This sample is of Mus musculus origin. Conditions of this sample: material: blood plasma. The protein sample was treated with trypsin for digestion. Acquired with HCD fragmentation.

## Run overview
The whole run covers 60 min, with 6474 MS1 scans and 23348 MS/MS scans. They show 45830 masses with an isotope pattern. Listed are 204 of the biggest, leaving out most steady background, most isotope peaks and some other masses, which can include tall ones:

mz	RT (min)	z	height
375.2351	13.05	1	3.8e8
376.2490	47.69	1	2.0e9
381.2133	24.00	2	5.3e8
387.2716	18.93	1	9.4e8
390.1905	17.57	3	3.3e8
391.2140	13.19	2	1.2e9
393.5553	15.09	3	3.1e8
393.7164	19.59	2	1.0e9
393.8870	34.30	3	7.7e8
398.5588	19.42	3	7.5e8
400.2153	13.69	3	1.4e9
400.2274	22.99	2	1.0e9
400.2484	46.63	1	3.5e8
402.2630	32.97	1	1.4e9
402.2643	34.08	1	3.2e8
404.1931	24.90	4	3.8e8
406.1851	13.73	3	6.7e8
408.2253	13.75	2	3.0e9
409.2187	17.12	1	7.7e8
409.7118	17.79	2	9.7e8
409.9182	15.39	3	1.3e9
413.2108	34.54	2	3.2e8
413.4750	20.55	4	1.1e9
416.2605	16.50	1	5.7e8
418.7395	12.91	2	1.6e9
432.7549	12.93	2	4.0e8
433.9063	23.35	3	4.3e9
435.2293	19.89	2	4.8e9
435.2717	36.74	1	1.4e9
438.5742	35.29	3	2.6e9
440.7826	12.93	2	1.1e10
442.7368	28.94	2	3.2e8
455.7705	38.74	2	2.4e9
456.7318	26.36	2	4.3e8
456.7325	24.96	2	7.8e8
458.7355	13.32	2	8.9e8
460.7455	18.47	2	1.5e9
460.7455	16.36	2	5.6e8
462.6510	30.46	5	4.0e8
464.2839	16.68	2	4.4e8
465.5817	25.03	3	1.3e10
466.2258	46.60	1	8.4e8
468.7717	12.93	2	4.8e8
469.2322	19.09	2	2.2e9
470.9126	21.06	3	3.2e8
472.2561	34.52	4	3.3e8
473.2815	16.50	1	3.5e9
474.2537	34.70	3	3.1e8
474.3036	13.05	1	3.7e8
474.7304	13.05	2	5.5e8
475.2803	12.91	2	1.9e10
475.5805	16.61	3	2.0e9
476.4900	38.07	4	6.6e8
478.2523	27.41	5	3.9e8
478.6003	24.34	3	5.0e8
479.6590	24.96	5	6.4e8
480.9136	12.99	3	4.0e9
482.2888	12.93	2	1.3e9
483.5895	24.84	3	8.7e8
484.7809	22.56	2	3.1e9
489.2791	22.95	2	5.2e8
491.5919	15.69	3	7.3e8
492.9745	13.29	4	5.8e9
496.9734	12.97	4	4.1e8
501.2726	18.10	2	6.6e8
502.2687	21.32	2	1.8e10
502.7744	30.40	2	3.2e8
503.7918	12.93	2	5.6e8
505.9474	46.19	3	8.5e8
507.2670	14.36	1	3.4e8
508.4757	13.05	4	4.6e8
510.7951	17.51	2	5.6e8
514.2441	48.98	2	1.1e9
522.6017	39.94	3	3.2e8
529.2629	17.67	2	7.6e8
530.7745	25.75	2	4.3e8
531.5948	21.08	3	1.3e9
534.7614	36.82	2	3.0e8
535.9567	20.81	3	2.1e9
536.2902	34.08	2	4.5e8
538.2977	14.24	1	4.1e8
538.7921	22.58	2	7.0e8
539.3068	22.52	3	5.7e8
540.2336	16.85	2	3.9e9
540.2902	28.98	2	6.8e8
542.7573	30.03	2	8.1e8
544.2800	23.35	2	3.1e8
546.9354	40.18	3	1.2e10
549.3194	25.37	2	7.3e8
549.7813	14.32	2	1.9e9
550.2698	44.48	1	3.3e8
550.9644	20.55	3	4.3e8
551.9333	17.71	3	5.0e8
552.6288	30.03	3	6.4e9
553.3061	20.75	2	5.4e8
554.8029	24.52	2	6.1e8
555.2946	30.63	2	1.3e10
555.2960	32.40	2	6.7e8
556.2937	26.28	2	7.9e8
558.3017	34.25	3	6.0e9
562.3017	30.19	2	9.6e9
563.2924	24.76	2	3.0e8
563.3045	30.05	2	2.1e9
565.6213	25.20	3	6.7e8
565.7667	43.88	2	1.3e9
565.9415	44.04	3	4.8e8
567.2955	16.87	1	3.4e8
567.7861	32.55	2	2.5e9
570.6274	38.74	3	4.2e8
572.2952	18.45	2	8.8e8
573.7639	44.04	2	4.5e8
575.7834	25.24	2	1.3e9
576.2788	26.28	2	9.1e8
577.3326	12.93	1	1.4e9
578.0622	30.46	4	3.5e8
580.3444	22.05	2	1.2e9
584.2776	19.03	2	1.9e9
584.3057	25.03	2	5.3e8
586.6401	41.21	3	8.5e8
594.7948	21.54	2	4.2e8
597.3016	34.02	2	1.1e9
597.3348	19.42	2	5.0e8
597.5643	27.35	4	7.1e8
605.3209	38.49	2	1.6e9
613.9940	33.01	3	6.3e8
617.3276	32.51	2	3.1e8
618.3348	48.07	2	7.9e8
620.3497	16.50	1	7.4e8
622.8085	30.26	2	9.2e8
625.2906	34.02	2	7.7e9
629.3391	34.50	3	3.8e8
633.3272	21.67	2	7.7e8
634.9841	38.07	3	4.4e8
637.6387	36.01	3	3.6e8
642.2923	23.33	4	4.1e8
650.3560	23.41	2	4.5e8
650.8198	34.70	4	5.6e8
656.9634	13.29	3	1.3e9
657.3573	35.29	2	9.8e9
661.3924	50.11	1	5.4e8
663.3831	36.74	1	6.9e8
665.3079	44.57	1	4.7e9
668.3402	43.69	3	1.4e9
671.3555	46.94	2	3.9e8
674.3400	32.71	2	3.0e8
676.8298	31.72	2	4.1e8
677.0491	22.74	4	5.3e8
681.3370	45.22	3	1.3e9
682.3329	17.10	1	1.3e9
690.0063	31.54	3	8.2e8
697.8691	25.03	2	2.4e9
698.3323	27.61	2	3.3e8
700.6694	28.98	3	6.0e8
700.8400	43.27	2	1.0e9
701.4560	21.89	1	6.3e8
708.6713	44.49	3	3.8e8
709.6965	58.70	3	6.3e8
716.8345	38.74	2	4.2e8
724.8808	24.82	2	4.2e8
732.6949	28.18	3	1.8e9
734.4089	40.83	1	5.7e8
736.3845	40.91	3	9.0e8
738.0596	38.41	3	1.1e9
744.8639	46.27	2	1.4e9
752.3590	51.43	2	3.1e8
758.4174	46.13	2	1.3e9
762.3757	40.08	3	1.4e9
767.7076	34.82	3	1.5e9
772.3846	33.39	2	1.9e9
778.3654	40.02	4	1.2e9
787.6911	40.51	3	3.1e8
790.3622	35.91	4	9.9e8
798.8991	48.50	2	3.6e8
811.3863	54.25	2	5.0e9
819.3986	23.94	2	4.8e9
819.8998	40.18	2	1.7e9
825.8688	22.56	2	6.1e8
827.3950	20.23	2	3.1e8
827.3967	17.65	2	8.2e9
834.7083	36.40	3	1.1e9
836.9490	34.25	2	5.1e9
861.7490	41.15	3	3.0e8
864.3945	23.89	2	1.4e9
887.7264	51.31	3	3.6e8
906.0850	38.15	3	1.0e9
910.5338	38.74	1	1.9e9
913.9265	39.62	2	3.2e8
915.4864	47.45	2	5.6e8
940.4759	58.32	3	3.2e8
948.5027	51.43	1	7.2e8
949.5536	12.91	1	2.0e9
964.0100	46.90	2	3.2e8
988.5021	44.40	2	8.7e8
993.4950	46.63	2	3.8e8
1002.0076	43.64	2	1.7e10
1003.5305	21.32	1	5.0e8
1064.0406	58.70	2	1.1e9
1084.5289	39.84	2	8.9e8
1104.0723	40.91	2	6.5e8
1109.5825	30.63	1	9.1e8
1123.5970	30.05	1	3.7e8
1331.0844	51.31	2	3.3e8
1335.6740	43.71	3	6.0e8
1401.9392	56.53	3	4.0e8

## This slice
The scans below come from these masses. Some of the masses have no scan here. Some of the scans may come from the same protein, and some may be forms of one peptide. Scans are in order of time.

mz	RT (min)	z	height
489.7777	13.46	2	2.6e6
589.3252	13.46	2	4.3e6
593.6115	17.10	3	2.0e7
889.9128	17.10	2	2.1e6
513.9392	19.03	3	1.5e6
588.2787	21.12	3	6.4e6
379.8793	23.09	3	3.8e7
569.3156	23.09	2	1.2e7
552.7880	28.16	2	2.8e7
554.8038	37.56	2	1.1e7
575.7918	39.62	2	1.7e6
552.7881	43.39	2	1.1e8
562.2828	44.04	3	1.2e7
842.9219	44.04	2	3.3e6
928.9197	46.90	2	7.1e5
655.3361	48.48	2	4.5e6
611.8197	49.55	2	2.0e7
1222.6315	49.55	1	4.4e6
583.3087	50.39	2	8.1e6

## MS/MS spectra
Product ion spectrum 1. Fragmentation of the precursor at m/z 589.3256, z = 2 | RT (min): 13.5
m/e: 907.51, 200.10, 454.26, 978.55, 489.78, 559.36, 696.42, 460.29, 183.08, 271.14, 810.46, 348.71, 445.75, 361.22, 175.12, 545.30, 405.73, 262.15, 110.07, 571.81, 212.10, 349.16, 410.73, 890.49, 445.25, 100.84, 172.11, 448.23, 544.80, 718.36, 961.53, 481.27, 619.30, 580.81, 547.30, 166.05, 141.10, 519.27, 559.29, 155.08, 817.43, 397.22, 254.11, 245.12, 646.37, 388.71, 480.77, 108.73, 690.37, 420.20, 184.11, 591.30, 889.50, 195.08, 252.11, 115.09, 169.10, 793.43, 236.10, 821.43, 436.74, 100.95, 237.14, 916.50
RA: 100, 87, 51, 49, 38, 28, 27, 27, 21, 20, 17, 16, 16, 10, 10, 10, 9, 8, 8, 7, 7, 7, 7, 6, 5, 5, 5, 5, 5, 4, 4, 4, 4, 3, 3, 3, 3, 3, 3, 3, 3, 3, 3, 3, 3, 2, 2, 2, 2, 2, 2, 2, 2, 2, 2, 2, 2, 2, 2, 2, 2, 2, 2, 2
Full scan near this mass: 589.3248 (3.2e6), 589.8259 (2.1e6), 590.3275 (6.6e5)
Peaks accounted for: y8 at 907.51, b2 at 200.10, y8++ at 454.26, y9 at 978.55, y9++ at 489.78, y5 at 559.36, y6 at 696.42, y4 at 460.29, b2-NH3 at 183.08, b3 at 271.14, y7 at 810.46, y6++ at 348.71, y8-NH3++ at 445.75, y3 at 361.22, y1 at 175.12, y10-NH3++ at 545.30, y7++ at 405.73, y2 at 262.15, Imm-H at 110.07, internal PN at 212.10, internal PNH at 349.16, y8-NH3 at 890.49, y8-H2O++ at 445.25, a2 at 172.11, internal PNHV at 448.23, y10-H2O++ at 544.80, b7 at 718.36, y9-NH3 at 961.53, y9-NH3++ at 481.27, b6 at 619.30, p-NH3++ at 580.81, internal PNHVV at 547.30, internal AP-CO at 141.10, b8 at 817.43, y7-NH3++ at 397.22, b3-NH3 at 254.11, y2-NH3 at 245.12, internal PNHVVV at 646.37, y9-H2O++ at 480.77, a7 at 690.37, internal APNH at 420.20, internal PN-CO at 184.11, a6 at 591.30, y8-H2O at 889.50, internal NH at 252.11, internal AP at 169.10, y7-NH3 at 793.43, internal HV at 237.14, b9 at 916.50
Rank 1: AQAPNHVVVSR 0.99

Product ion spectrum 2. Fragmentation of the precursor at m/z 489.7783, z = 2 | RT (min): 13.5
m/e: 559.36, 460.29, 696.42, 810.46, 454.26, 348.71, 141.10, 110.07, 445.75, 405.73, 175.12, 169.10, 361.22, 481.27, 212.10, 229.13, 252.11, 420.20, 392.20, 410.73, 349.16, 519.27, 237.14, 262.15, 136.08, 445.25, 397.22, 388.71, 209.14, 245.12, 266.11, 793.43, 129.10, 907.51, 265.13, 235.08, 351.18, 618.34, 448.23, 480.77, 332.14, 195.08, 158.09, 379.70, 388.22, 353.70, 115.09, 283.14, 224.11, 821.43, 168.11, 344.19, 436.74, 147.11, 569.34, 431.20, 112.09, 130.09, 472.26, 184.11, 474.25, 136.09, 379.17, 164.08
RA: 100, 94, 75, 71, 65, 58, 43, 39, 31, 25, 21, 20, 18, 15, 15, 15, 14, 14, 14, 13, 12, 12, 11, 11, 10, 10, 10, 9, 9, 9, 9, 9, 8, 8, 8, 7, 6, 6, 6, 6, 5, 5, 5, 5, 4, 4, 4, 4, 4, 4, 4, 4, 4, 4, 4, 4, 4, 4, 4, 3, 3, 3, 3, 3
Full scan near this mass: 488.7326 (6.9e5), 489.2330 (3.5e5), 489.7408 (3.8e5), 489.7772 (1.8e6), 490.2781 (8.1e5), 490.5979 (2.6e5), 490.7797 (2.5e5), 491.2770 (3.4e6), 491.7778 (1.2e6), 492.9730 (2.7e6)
Relative to scan 1, the neutral mass is about 199.09 Da lighter. The two peak together, so the shorter may have broken off the longer in the ion source. Shared peaks include that scan's y4, y5, y6, y6++, y7, y7++, y8 and y8++. Shifted by that mass: scan 1's b6 to 420.20 (b4 here), b7 to 519.27 (b5 here), b8 to 618.34 (b6 here).
Peaks accounted for: y5 at 559.36, y4 at 460.29, y6 at 696.42, y7 at 810.46, y8++ at 454.26, y6++ at 348.71, a2 at 141.10, Imm-H at 110.07, y8-NH3++ at 445.75, y7++ at 405.73, y1 at 175.12, b2 at 169.10, y3 at 361.22, p-NH3++ at 481.27, internal PN at 212.10, internal NH at 252.11, b4 at 420.20, a4 at 392.20, internal PNH at 349.16, b5 at 519.27, internal HV at 237.14, y2 at 262.15, y8-H2O++ at 445.25, y7-NH3++ at 397.22, internal HV-CO at 209.14, y2-NH3 at 245.12, b3-NH3 at 266.11, y7-NH3 at 793.43, y8 at 907.51, b3-H2O at 265.13, internal NHV at 351.18, b6 at 618.34, internal PNHV at 448.23, p-H2O++ at 480.77, y1-NH3 at 158.09, b3 at 283.14, internal NH-CO at 224.11, y3-NH3 at 344.19, Imm-R-NH3 at 112.09, internal PN-CO at 184.11
Rank 1: APNHVVVSR 0.99

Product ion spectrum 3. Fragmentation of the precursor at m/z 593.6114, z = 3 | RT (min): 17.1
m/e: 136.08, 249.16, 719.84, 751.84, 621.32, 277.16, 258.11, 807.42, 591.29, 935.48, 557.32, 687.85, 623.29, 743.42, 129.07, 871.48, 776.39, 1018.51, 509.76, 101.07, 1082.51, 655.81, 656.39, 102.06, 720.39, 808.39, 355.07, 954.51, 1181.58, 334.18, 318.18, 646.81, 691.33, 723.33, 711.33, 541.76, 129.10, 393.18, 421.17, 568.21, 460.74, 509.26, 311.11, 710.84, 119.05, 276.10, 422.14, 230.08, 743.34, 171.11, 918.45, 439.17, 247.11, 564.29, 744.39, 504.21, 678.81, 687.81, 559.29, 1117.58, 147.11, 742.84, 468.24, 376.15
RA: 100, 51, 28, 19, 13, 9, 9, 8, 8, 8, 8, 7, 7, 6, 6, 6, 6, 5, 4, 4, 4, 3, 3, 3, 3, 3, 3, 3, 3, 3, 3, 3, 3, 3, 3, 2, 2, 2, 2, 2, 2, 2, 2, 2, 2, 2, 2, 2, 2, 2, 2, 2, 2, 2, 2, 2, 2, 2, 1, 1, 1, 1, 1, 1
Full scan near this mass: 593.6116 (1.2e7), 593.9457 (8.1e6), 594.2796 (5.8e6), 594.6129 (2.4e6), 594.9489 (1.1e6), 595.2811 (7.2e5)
Peaks accounted for: Imm-Y at 136.08, a2 at 249.16, y13-CH4SO++ at 719.84, y13++ at 751.84, y5 at 621.32, b2 at 277.16, internal GAE at 258.11, y7 at 807.42, y10-CH4SO++ at 591.29, y8 at 935.48, y5-CH4SO at 557.32, y10++ at 623.29, y7-CH4SO at 743.42, internal GA at 129.07, y8-CH4SO at 871.48, y14-CH4SO++ at 776.39, y9-CH4SO at 1018.51, y9-CH4SO++ at 509.76, Imm-Q at 101.07, y9 at 1082.51, y6-CH4SO at 656.39, Imm-E at 102.06, y6 at 720.39, y14++ at 808.39, y10-CH4SO at 1181.58, b3 at 334.18, y12-CH4SO++ at 691.33, y12++ at 723.33, y9++ at 541.76, y1-H2O at 129.10, internal GAEY at 421.17, internal EYM[Oxidation]Q at 568.21, internal YM[Oxidation] at 311.11, internal M[Oxidation]Q at 276.10, y13-NH3++ at 743.34, internal LG at 171.11, y8-NH3 at 918.45, internal YM[Oxidation]Q at 439.17, y4 at 564.29, y11-H2O++ at 678.81, y1 at 147.11, y13-H2O++ at 742.84, y8++ at 468.24
Rank 1: YLGAEYM[Oxidation]QSVGNM[Oxidation]RK 0.99

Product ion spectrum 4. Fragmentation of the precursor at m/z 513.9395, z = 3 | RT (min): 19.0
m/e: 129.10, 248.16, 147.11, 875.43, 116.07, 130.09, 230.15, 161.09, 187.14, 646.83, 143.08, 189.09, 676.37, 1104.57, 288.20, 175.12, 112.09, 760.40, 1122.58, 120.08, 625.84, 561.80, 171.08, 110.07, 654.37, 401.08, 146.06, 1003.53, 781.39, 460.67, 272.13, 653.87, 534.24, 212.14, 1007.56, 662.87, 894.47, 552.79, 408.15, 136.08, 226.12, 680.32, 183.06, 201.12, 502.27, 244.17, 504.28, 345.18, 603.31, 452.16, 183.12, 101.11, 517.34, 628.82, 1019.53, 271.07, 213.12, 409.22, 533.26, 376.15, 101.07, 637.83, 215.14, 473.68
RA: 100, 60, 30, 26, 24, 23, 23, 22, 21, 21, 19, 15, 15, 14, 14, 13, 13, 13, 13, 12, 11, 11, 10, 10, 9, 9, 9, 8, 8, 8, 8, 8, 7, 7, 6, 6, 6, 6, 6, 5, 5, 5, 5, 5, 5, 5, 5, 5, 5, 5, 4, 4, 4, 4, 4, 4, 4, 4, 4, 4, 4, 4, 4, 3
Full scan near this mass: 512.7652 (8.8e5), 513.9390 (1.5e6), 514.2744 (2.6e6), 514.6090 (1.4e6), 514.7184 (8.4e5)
Peaks accounted for: y1-H2O at 129.10, y2 at 248.16, y1 at 147.11, y2-NH3++ at 116.07, y1-NH3 at 130.09, y2-H2O at 230.15, a2 at 161.09, b11++ at 646.83, b2 at 189.09, y11++ at 676.37, y9-H2O at 1104.57, Imm-R-NH3 at 112.09, y9 at 1122.58, Imm-F at 120.08, y10++ at 625.84, y9++ at 561.80, b2-H2O at 171.08, y6 at 781.39, b3-H2O at 272.13, internal FRDD at 534.24, y8 at 1007.56, y7 at 894.47, y9-H2O++ at 552.79, y8++ at 504.28, y3-H2O at 345.18, Imm-K at 101.11, b5 at 533.26, b11-H2O++ at 637.83
Rank 1: STTKDLLFRDDTK 0.99

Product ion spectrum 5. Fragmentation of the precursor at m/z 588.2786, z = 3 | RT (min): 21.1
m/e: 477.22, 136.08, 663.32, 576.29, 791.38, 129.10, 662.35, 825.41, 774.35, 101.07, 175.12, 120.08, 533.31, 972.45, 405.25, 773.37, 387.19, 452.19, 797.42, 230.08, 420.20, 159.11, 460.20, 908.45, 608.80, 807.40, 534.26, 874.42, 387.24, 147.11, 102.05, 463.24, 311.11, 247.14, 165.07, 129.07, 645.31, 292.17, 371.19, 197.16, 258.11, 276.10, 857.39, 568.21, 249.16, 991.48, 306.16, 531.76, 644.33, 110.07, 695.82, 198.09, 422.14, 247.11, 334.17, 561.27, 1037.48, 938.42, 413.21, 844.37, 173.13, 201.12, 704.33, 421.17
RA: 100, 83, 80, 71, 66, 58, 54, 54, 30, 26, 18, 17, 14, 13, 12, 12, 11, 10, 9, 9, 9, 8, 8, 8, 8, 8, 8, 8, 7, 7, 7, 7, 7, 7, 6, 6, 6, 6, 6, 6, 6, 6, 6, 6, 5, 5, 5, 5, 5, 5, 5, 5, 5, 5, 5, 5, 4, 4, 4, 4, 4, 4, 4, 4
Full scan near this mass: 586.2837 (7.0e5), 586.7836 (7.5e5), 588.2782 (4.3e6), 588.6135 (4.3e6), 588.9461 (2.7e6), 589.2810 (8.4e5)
Peaks accounted for: y4 at 477.22, Imm-Y at 136.08, y6 at 663.32, y5 at 576.29, y7 at 791.38, b6 at 662.35, b7 at 825.41, y7-NH3 at 774.35, Imm-Q at 101.07, y1 at 175.12, b5 at 533.31, b8 at 972.45, b3 at 405.25, y7-H2O at 773.37, y7-H2O++ at 387.19, a7 at 797.42, y3 at 420.20, y4-NH3 at 460.20, b8-CH4SO at 908.45, b7-H2O at 807.40, y8-CH4SO at 874.42, b3-H2O at 387.24, Imm-E at 102.05, internal YM[Oxidation] at 311.11, internal GA at 129.07, b2 at 292.17, internal LGAE at 371.19, internal GAE at 258.11, internal M[Oxidation]Q at 276.10, internal EYM[Oxidation]Q at 568.21, y2 at 306.16, internal YLG at 334.17, y9-CH4SO at 1037.48, y8 at 938.42, b7++ at 413.21, internal GAEY at 421.17
Rank 1: KYLGAEYM[Oxidation]QSVGNMR 0.99

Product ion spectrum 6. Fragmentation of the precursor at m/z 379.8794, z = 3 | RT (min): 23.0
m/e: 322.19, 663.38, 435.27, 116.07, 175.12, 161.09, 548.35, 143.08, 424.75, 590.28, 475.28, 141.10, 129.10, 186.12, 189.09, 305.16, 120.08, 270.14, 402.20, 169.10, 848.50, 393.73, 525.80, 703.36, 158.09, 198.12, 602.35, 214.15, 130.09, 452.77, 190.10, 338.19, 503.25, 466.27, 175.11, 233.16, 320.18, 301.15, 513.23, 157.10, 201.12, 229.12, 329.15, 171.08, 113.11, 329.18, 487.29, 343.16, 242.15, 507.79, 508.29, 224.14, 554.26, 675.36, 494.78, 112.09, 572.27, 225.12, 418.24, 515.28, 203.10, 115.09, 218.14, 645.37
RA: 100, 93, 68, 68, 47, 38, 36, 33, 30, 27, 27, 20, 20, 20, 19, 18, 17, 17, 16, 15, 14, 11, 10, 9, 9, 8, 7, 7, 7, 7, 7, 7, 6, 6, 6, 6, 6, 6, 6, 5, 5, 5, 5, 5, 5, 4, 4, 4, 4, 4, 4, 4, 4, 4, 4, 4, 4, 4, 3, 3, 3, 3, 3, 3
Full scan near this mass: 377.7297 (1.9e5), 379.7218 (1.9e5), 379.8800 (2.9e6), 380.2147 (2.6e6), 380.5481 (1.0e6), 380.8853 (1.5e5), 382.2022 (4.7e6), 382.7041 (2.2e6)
Against scan 4, the neutral mass is about 402.18 Da lighter. Recurring here: scan 4's b2. Shifted by that mass, divided by the ion's charge: scan 4's y10++ to 424.75 (y6++ here), y11++ to 475.28 (y7++ here).
Peaks accounted for: y2 at 322.19, y5 at 663.38, y3 at 435.27, y1 at 175.12, a2 at 161.09, y4 at 548.35, y6++ at 424.75, b5 at 590.28, y7++ at 475.28, b2 at 189.09, y2-NH3 at 305.16, Imm-F at 120.08, internal TK[Carbamidomethyl]D at 402.20, y6 at 848.50, y8++ at 525.80, b6 at 703.36, y1-NH3 at 158.09, internal TTK[Carbamidomethyl]D at 503.25, y7-H2O++ at 466.27, internal TT-CO at 175.11, internal K[Carbamidomethyl]D at 301.15, internal DL-CO at 201.12, internal DL at 229.12, b2-H2O at 171.08, a6 at 675.36, Imm-R-NH3 at 112.09, b5-H2O at 572.27, y3-NH3 at 418.24, internal TK[Carbamidomethyl]DL at 515.28, internal TT at 203.10, y3++ at 218.14, y5-H2O at 645.37
Rank 1: STTK[Carbamidomethyl]DLLFR 0.90

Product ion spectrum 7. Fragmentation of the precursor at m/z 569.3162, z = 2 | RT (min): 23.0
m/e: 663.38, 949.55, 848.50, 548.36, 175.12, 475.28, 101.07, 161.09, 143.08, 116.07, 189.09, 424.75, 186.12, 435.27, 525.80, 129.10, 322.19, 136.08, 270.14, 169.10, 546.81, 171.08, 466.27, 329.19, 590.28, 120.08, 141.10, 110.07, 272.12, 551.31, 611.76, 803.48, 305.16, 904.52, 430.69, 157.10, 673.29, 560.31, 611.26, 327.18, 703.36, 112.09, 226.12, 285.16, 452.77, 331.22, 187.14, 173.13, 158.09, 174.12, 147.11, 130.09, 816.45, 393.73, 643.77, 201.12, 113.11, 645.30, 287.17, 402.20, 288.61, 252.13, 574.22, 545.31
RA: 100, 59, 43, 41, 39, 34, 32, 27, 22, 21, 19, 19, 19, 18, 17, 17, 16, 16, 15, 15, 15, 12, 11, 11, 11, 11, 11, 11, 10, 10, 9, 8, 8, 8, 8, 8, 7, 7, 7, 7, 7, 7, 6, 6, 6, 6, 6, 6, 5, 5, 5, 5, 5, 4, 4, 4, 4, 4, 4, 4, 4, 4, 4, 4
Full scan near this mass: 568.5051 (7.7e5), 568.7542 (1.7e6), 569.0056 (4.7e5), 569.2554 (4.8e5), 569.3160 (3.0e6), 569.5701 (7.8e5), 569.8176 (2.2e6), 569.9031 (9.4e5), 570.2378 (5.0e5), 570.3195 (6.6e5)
Same neutral mass as scan 6, at another charge and at about the same time. The peaks in common include that scan's y2, y3, y4, y5, y6, y6++, y7++ and y8++.
Peaks accounted for: y5 at 663.38, y7 at 949.55, y6 at 848.50, y4 at 548.36, y1 at 175.12, y7++ at 475.28, a2 at 161.09, b2 at 189.09, y6++ at 424.75, y3 at 435.27, y8++ at 525.80, y2 at 322.19, b2-H2O at 171.08, y7-H2O++ at 466.27, b5 at 590.28, Imm-F at 120.08, b3-H2O at 272.12, y2-NH3 at 305.16, p-H2O++ at 560.31, b6 at 703.36, Imm-R-NH3 at 112.09, y1-NH3 at 158.09, b7 at 816.45, internal TK[Carbamidomethyl] at 287.17, internal TK[Carbamidomethyl]D at 402.20
Rank 1: STTK[Carbamidomethyl]DLLFR 0.75

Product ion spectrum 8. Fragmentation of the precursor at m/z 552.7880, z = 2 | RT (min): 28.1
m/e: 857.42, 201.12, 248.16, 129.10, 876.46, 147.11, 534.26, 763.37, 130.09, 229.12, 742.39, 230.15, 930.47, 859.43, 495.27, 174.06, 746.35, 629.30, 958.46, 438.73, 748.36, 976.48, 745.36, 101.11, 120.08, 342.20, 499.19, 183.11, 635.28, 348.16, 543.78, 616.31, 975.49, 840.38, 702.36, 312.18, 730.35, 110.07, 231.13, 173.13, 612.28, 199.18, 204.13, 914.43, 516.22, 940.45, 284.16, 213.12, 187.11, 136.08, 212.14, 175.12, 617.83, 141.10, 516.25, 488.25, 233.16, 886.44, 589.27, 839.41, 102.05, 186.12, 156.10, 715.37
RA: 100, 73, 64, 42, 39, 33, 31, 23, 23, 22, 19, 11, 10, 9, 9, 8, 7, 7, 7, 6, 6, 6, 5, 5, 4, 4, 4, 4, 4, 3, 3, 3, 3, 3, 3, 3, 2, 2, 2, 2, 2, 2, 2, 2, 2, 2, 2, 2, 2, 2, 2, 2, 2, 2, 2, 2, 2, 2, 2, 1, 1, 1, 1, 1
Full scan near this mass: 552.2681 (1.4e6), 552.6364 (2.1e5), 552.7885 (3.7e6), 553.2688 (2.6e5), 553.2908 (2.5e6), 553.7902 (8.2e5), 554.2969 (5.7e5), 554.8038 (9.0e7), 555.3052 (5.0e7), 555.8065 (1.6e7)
Peaks accounted for: b7 at 857.42, a2 at 201.12, y2 at 248.16, y1-H2O at 129.10, y7 at 876.46, y1 at 147.11, y6 at 763.37, y1-NH3 at 130.09, b2 at 229.12, b6 at 742.39, y2-H2O at 230.15, a8 at 930.47, y7-NH3 at 859.43, y8++ at 495.27, y6-NH3 at 746.35, b8 at 958.46, y7++ at 438.73, y6-H2O at 745.36, Imm-K at 101.11, Imm-F at 120.08, b3 at 342.20, p-H2O++ at 543.78, y5 at 616.31, b7-NH3 at 840.38, y2-NH3 at 231.13, internal FRD[Dehydrated]D at 516.22, b8-H2O at 940.45, b7-H2O at 839.41
Rank 1: DLLFRD[Dehydrated]DTK 0.85

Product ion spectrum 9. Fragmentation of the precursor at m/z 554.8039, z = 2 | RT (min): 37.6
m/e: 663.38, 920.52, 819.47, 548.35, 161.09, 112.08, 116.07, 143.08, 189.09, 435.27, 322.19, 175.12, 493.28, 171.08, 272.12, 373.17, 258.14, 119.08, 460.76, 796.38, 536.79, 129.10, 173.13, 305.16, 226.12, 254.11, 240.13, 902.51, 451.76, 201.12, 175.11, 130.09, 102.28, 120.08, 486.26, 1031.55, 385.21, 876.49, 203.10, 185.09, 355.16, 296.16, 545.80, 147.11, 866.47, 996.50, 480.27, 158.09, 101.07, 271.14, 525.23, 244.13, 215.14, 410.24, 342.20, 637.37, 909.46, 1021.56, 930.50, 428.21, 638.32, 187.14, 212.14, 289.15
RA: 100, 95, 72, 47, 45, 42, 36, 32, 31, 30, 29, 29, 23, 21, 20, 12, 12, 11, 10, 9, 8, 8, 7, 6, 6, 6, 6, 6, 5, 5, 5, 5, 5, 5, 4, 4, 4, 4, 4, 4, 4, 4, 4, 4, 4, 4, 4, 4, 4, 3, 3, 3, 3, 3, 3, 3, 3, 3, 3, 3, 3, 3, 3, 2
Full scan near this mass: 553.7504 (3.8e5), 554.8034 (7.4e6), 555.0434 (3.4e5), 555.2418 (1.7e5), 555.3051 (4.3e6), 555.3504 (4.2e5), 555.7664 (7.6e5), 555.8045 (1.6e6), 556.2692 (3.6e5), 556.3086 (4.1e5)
Compared with scan 6, this peptide measures about 29.02 Da lighter. Shared peaks include scan 6's b2, y1, y2, y3, y4 and y5. Shifted by that mass, divided by the ion's charge: that scan's y6 to 819.47, y6++ to 410.24, y7++ to 460.76.
Peaks accounted for: y5 at 663.38, y7 at 920.52, y6 at 819.47, y4 at 548.35, a2 at 161.09, b2 at 189.09, y3 at 435.27, y2 at 322.19, y1 at 175.12, b2-H2O at 171.08, b3-H2O at 272.12, internal TK[Formyl]D at 373.17, internal TK[Formyl] at 258.14, y7++ at 460.76, y2-NH3 at 305.16, internal TK[Formyl]-H2O at 240.13, y7-H2O at 902.51, y7-H2O++ at 451.76, internal TT-CO at 175.11, Imm-F at 120.08, internal TK[Formyl]DL at 486.26, b7-H2O++ at 385.21, internal TT at 203.10, internal TT-H2O at 185.09, internal TK[Formyl]D-H2O at 355.16, p-H2O++ at 545.80, y1-NH3 at 158.09, y6++ at 410.24, internal DLL at 342.20, y8 at 1021.56, b4-H2O at 428.21
Rank 1: STTK[Formyl]DLLFR 0.90

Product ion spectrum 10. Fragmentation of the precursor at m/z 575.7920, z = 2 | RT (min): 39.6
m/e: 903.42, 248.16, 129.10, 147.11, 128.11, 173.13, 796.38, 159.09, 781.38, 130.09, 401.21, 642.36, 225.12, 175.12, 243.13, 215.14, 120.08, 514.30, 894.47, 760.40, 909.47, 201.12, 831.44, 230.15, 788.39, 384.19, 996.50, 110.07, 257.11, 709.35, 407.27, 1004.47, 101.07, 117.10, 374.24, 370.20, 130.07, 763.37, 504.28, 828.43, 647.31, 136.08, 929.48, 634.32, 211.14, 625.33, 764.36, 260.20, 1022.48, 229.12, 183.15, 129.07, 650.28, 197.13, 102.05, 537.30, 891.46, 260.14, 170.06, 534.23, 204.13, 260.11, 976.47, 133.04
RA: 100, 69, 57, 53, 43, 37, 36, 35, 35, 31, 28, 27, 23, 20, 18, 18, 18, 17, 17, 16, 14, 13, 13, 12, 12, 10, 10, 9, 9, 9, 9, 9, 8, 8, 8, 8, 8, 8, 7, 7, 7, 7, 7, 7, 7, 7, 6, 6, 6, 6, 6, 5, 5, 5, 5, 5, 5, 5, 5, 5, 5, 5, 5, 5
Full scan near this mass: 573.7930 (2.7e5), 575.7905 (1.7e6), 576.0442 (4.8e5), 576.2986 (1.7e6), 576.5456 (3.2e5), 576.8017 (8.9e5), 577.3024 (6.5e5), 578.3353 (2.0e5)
Against scan 8, the neutral mass is about 46.01 Da heavier. Shared peaks include scan 8's y1 and y2. Shifted by that mass: that scan's b6 to 788.39, b7 to 903.42, b8 to 1004.47.
Peaks accounted for: b7 at 903.42, y2 at 248.16, y1-H2O at 129.10, y1 at 147.11, y6 at 781.38, y1-NH3 at 130.09, Imm-F at 120.08, y7 at 894.47, a6 at 760.40, y2-H2O at 230.15, b6 at 788.39, b2 at 257.11, b8 at 1004.47, b3 at 370.20, y6-H2O at 763.37, y8++ at 504.28, y5 at 634.32, y6-NH3 at 764.36, a2 at 229.12, internal FRDD at 534.23, a8 at 976.47
Rank 1: [Formyl]-DLLFRDDTK 0.85

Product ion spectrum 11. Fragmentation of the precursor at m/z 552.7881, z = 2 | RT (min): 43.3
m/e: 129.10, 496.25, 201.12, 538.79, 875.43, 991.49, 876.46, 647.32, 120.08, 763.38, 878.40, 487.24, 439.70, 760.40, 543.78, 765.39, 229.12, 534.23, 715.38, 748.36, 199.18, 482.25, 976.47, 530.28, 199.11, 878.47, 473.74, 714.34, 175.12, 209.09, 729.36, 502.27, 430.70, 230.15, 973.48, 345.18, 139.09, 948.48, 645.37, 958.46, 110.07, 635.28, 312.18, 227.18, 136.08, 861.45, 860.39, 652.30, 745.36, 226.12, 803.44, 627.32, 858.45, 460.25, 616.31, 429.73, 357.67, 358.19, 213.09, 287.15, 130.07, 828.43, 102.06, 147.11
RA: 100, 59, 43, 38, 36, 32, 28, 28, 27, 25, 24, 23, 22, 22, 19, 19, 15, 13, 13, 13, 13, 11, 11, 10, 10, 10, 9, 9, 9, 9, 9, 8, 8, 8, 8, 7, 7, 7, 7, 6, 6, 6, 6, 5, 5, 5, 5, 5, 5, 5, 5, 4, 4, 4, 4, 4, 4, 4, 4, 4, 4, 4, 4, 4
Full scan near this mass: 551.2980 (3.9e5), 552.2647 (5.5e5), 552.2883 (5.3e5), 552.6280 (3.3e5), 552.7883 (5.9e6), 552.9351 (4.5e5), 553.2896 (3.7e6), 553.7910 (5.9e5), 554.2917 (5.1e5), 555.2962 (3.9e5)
Same precursor as scan 8, but 15 min later. A modification may sit on another residue here, which would move the fragments between the two sites. The peaks in common include that scan's b2, b8, y1, y5, y6 and y7.
Peaks accounted for: y1-H2O at 129.10, a2 at 201.12, b7 at 875.43, y7 at 876.46, Imm-F at 120.08, y6 at 763.38, b6 at 760.40, p-H2O++ at 543.78, b2 at 229.12, internal FRDD at 534.23, y2 at 230.15, y3 at 345.18, b5 at 645.37, b8 at 958.46, y6-H2O at 745.36, y7-H2O at 858.45, y5 at 616.31, y7-H2O++ at 429.73, y1 at 147.11
Rank 1: DLLFRDDT[Dehydrated]K 0.70; LDLFRDDT[Dehydrated]K 0.10
Two adjacent residues could be the other way round.

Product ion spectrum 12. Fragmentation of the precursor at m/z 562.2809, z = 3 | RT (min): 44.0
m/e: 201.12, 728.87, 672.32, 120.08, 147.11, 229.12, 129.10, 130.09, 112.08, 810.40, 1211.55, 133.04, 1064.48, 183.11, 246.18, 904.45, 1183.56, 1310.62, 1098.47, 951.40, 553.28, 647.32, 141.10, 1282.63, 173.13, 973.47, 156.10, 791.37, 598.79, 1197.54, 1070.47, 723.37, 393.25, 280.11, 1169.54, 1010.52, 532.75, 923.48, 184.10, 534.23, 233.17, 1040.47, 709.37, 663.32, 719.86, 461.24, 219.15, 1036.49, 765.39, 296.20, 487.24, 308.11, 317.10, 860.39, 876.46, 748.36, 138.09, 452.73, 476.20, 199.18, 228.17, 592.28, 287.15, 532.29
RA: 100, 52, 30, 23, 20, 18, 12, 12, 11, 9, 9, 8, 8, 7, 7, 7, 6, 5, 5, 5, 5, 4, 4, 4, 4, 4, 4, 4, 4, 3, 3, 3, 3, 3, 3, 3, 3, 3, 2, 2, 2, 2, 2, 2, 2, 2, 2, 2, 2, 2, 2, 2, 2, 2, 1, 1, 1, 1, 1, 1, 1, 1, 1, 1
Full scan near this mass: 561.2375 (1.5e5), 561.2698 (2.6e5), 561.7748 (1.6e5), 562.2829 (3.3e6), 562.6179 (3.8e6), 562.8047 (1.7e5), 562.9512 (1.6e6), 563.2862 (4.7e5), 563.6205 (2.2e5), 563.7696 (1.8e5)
Compared with scan 8, the neutral mass is about 580.26 Da heavier. Recurring here: scan 8's b2 and y1. Shifted by that mass, divided by the ion's charge: scan 8's y7++ to 728.87 (y11++ here).
Peaks accounted for: a2 at 201.12, y11++ at 728.87, y10++ at 672.32, Imm-F at 120.08, y1 at 147.11, b2 at 229.12, y1-H2O at 129.10, y1-NH3 at 130.09, Imm-C(cam) at 133.04, y2 at 246.18, y4 at 553.28, y9++ at 598.79, y3 at 393.25, internal C[Carbamidomethyl]F-CO at 280.11, internal FRDD at 534.23, y8 at 1040.47, y5 at 709.37, y10-H2O++ at 663.32, y11-H2O++ at 719.86, internal C[Carbamidomethyl]F at 308.11, y2-H2O at 228.17, internal LFRD at 532.29
Rank 1: DLLFRDDTK[Formyl]C[Carbamidomethyl]FVK 0.85

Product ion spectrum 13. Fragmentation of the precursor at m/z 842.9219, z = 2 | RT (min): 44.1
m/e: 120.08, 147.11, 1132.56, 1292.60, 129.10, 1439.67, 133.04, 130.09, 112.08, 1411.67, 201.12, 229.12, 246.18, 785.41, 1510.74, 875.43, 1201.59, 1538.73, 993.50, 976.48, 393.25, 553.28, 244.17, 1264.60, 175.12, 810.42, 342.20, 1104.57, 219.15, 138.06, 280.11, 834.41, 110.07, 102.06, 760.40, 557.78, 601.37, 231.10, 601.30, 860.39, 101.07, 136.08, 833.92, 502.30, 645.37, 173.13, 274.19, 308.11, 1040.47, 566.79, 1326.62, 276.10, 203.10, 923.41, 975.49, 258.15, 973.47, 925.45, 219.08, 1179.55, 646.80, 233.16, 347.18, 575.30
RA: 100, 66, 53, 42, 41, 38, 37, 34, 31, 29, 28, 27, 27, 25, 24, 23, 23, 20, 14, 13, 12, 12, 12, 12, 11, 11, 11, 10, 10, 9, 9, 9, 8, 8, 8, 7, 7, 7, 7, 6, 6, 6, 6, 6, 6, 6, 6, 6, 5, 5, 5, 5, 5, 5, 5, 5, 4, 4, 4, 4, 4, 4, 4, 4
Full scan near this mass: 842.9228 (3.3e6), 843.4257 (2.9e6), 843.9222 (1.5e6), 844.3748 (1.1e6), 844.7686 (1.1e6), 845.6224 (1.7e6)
The same neutral mass as scan 12, in a different charge state and at about the same time. The peaks in common include scan 12's b2, y1, y2, y3, y4 and y8.
Peaks accounted for: Imm-F at 120.08, y1 at 147.11, b9 at 1132.56, b10 at 1292.60, y1-H2O at 129.10, b11 at 1439.67, Imm-C(cam) at 133.04, y1-NH3 at 130.09, a11 at 1411.67, a2 at 201.12, b2 at 229.12, y2 at 246.18, y12++ at 785.41, a12 at 1510.74, b7 at 875.43, b12 at 1538.73, b8 at 976.48, y3 at 393.25, y4 at 553.28, a10 at 1264.60, y6 at 810.42, b3 at 342.20, a9 at 1104.57, internal C[Carbamidomethyl]F-CO at 280.11, p-NH3++ at 834.41, b6 at 760.40, b9-H2O++ at 557.78, p-H2O++ at 833.92, b5 at 645.37, internal C[Carbamidomethyl]F at 308.11, y8 at 1040.47, b9++ at 566.79, y10-NH3 at 1326.62, internal TK[Formyl] at 258.15, y7 at 925.45, y9-NH3 at 1179.55, b10++ at 646.80
Rank 1: DLLFRDDTK[Formyl]C[Carbamidomethyl]FVK 0.90

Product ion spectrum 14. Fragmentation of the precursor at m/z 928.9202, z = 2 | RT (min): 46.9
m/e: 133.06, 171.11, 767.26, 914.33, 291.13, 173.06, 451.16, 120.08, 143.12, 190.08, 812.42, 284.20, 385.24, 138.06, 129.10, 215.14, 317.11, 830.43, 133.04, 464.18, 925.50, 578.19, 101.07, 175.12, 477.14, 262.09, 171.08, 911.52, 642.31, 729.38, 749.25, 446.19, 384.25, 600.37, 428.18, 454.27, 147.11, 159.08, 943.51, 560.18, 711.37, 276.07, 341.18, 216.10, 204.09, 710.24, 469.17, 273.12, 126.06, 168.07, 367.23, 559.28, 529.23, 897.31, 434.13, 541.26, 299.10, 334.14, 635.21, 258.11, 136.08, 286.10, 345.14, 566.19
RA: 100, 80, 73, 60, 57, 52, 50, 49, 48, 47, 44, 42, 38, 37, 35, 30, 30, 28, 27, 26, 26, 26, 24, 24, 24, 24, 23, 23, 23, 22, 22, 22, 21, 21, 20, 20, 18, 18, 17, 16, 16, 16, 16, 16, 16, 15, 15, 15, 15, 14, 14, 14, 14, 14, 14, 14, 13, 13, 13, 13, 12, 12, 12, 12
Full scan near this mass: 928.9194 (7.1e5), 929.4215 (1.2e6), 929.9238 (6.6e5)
Peaks accounted for: y1 at 133.06, b2 at 171.11, y8 at 767.26, y9 at 914.33, y3 at 291.13, y2-NH3 at 173.06, y4 at 451.16, Imm-F at 120.08, a2 at 143.12, y2 at 190.08, b8-H2O at 812.42, b3 at 284.20, b4 at 385.24, internal LT at 215.14, internal GGSD at 317.11, b8 at 830.43, Imm-C(cam) at 133.04, b9-H2O at 925.50, Imm-Q at 101.07, internal C[Carbamidomethyl]T at 262.09, b7 at 729.38, y8-H2O at 749.25, internal TSQE at 446.19, b5-H2O at 454.27, internal TG at 159.08, b9 at 943.51, b7-H2O at 711.37, internal DC[Carbamidomethyl] at 276.07, internal SQ at 216.10, y7 at 710.24, y3-H2O at 273.12, b4-H2O at 367.23, y9-NH3 at 897.31, y4-NH3 at 434.13, y6-H2O at 635.21, internal QE at 258.11, internal SQE at 345.14, y5 at 566.19
Rank 1: AVLTSQETLFGGSDC[Carbamidomethyl]TGN 0.99

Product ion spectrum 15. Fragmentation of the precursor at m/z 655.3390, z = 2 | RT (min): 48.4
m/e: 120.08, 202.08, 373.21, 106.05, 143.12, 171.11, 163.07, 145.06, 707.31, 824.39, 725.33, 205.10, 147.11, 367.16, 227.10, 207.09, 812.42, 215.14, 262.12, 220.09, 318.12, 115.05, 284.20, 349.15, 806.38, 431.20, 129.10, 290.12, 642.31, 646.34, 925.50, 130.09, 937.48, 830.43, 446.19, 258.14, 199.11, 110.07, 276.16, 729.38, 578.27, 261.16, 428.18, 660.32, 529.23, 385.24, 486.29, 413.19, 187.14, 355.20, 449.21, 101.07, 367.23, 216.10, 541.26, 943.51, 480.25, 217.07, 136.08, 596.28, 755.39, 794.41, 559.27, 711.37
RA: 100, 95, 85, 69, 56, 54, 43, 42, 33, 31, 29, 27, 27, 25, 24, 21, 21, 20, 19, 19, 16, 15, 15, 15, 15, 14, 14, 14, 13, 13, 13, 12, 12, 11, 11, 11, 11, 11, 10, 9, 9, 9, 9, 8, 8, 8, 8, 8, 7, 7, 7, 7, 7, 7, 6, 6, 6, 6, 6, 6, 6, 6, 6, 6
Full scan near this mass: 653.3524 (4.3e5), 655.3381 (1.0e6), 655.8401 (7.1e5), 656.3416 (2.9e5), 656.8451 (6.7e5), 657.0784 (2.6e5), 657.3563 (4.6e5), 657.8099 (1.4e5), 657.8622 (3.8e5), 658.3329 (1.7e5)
Against scan 14, the neutral mass is about 547.16 Da lighter. Recurring here: that scan's b2, b3, b4, b7, b8 and b9. Moved by the same mass: that scan's y9 to 367.16 (y4 here).
Peaks accounted for: Imm-F at 120.08, y3-H2O at 202.08, y1 at 106.05, a2 at 143.12, b2 at 171.11, y2 at 163.07, y2-H2O at 145.06, internal FG at 205.10, y4 at 367.16, b8-H2O at 812.42, internal LT at 215.14, internal FGG at 262.12, y3 at 220.09, internal GG at 115.05, b3 at 284.20, y4-H2O at 349.15, b9-H2O at 925.50, b8 at 830.43, internal TSQE at 446.19, b7 at 729.38, internal LF at 261.16, b4 at 385.24, internal LT-CO at 187.14, Imm-Q at 101.07, b4-H2O at 367.23, internal SQ at 216.10, b9 at 943.51, y5 at 480.25, b7-H2O at 711.37
Rank 1: AVLTSQETLFGGS 0.90

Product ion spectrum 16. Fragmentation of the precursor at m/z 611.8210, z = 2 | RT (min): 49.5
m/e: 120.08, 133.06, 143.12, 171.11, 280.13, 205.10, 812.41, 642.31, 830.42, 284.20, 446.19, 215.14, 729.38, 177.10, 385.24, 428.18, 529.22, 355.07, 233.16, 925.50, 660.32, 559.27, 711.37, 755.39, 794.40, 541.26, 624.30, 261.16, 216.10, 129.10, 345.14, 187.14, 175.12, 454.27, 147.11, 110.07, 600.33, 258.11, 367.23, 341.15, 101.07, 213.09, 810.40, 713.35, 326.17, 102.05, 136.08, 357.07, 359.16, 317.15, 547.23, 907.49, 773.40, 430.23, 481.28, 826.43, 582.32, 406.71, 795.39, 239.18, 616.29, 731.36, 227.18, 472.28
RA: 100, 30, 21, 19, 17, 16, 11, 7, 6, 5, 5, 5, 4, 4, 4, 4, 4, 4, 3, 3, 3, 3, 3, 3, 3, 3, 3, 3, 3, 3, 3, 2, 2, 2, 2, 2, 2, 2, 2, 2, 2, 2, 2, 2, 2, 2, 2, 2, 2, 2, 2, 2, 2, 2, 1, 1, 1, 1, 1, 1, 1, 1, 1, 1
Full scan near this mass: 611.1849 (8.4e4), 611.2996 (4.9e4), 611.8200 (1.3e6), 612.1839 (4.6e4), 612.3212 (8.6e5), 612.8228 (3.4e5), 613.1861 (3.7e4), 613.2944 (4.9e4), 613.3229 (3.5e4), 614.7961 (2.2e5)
Compared with scan 15, the neutral mass is about 87.04 Da lighter. The peaks in common include scan 15's b2, b3, b4, b7 and b8. Moved by the same mass: scan 15's y3 to 133.06 (y2 here), y4 to 280.13 (y3 here).
Peaks accounted for: Imm-F at 120.08, y2 at 133.06, a2 at 143.12, b2 at 171.11, y3 at 280.13, internal FG at 205.10, b8-H2O at 812.41, b8 at 830.42, b3 at 284.20, internal TSQE at 446.19, internal LT at 215.14, b7 at 729.38, internal FG-CO at 177.10, b4 at 385.24, internal LF-CO at 233.16, b9-H2O at 925.50, b7-H2O at 711.37, internal LF at 261.16, internal SQ at 216.10, internal SQE at 345.14, internal LT-CO at 187.14, b5-H2O at 454.27, b6 at 600.33, internal QE at 258.11, b4-H2O at 367.23, internal QET-H2O at 341.15, Imm-Q at 101.07, Imm-E at 102.05, internal QET at 359.16, internal TSQ at 317.15, internal LTSQ at 430.23, b6-H2O at 582.32, b5 at 472.28
Rank 1: AVLTSQETLFGG 0.99

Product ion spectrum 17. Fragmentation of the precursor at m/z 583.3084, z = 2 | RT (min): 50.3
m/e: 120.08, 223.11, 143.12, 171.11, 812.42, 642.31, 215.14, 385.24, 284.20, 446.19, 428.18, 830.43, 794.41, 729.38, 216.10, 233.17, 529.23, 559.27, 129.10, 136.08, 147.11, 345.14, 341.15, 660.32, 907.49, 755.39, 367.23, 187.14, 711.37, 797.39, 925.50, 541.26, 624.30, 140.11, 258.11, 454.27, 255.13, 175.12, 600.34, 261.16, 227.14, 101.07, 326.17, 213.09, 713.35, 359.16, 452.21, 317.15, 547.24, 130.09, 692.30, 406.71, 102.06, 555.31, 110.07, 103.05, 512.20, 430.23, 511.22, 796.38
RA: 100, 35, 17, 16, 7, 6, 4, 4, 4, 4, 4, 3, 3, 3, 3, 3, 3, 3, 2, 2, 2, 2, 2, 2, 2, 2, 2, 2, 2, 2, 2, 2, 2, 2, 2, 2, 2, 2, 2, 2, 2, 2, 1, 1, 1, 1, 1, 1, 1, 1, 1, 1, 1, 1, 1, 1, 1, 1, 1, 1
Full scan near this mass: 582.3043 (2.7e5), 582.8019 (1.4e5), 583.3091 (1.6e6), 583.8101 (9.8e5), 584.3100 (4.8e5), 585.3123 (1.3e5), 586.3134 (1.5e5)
Compared with scan 16, the neutral mass is about 57.03 Da lighter. The peaks in common include scan 16's b2, b3, b4, b6, b7 and b8. Moved by the same mass: that scan's y3 to 223.11 (y2 here).
Peaks accounted for: Imm-F at 120.08, y2 at 223.11, a2 at 143.12, b2 at 171.11, b8-H2O at 812.42, internal LT at 215.14, b4 at 385.24, b3 at 284.20, internal TSQE at 446.19, b8 at 830.43, b7 at 729.38, internal SQ at 216.10, internal LF-CO at 233.17, internal SQE at 345.14, internal QET-H2O at 341.15, b4-H2O at 367.23, internal LT-CO at 187.14, b7-H2O at 711.37, b9-H2O at 925.50, internal QE at 258.11, b5-H2O at 454.27, b6 at 600.34, internal LF at 261.16, Imm-Q at 101.07, internal QET at 359.16, internal TSQ at 317.15, Imm-E at 102.06, internal LTSQ at 430.23
Rank 1: AVLTSQETLFG 0.99

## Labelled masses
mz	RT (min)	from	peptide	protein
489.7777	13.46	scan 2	APNHVVVSR	Tf
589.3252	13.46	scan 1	AQAPNHVVVSR	Tf
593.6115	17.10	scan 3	YLGAEYM[Oxidation]QSVGNM[Oxidation]RK	Tf
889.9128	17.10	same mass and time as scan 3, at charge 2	YLGAEYM[Oxidation]QSVGNM[Oxidation]RK	Tf
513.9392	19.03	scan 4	STTKDLLFRDDTK	Tf
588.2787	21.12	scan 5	KYLGAEYM[Oxidation]QSVGNMR	Tf
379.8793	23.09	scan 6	STTK[Carbamidomethyl]DLLFR	Tf
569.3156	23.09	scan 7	STTK[Carbamidomethyl]DLLFR (uncertain)	Tf, if the peptide is right
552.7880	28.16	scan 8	DLLFRD[Dehydrated]DTK	Tf
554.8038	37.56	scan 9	STTK[Formyl]DLLFR	Tf
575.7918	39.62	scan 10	[Formyl]-DLLFRDDTK	Tf
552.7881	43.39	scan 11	DLLFRDDT[Dehydrated]K (uncertain)	Tf, if the peptide is right
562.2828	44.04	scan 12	DLLFRDDTK[Formyl]C[Carbamidomethyl]FVK	Tf
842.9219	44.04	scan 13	DLLFRDDTK[Formyl]C[Carbamidomethyl]FVK	Tf
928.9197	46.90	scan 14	AVLTSQETLFGGSDC[Carbamidomethyl]TGN	Tf
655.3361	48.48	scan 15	AVLTSQETLFGGS	Tf
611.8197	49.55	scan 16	AVLTSQETLFGG	Tf
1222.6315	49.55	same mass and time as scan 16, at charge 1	AVLTSQETLFGG	Tf
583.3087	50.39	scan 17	AVLTSQETLFG	Tf

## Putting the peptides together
- Scans 1, 2, 3, 4, 5, 6, 8, 9, 10, 12, 13, 14, 15, 16 and 17: 12 peptides of Serotransferrin (Tf, Q921I1). These scans cover residues 600-610, 619-636, 642-658 and 667-682 of its 697 residues. Scans 7 and 11 may belong here too.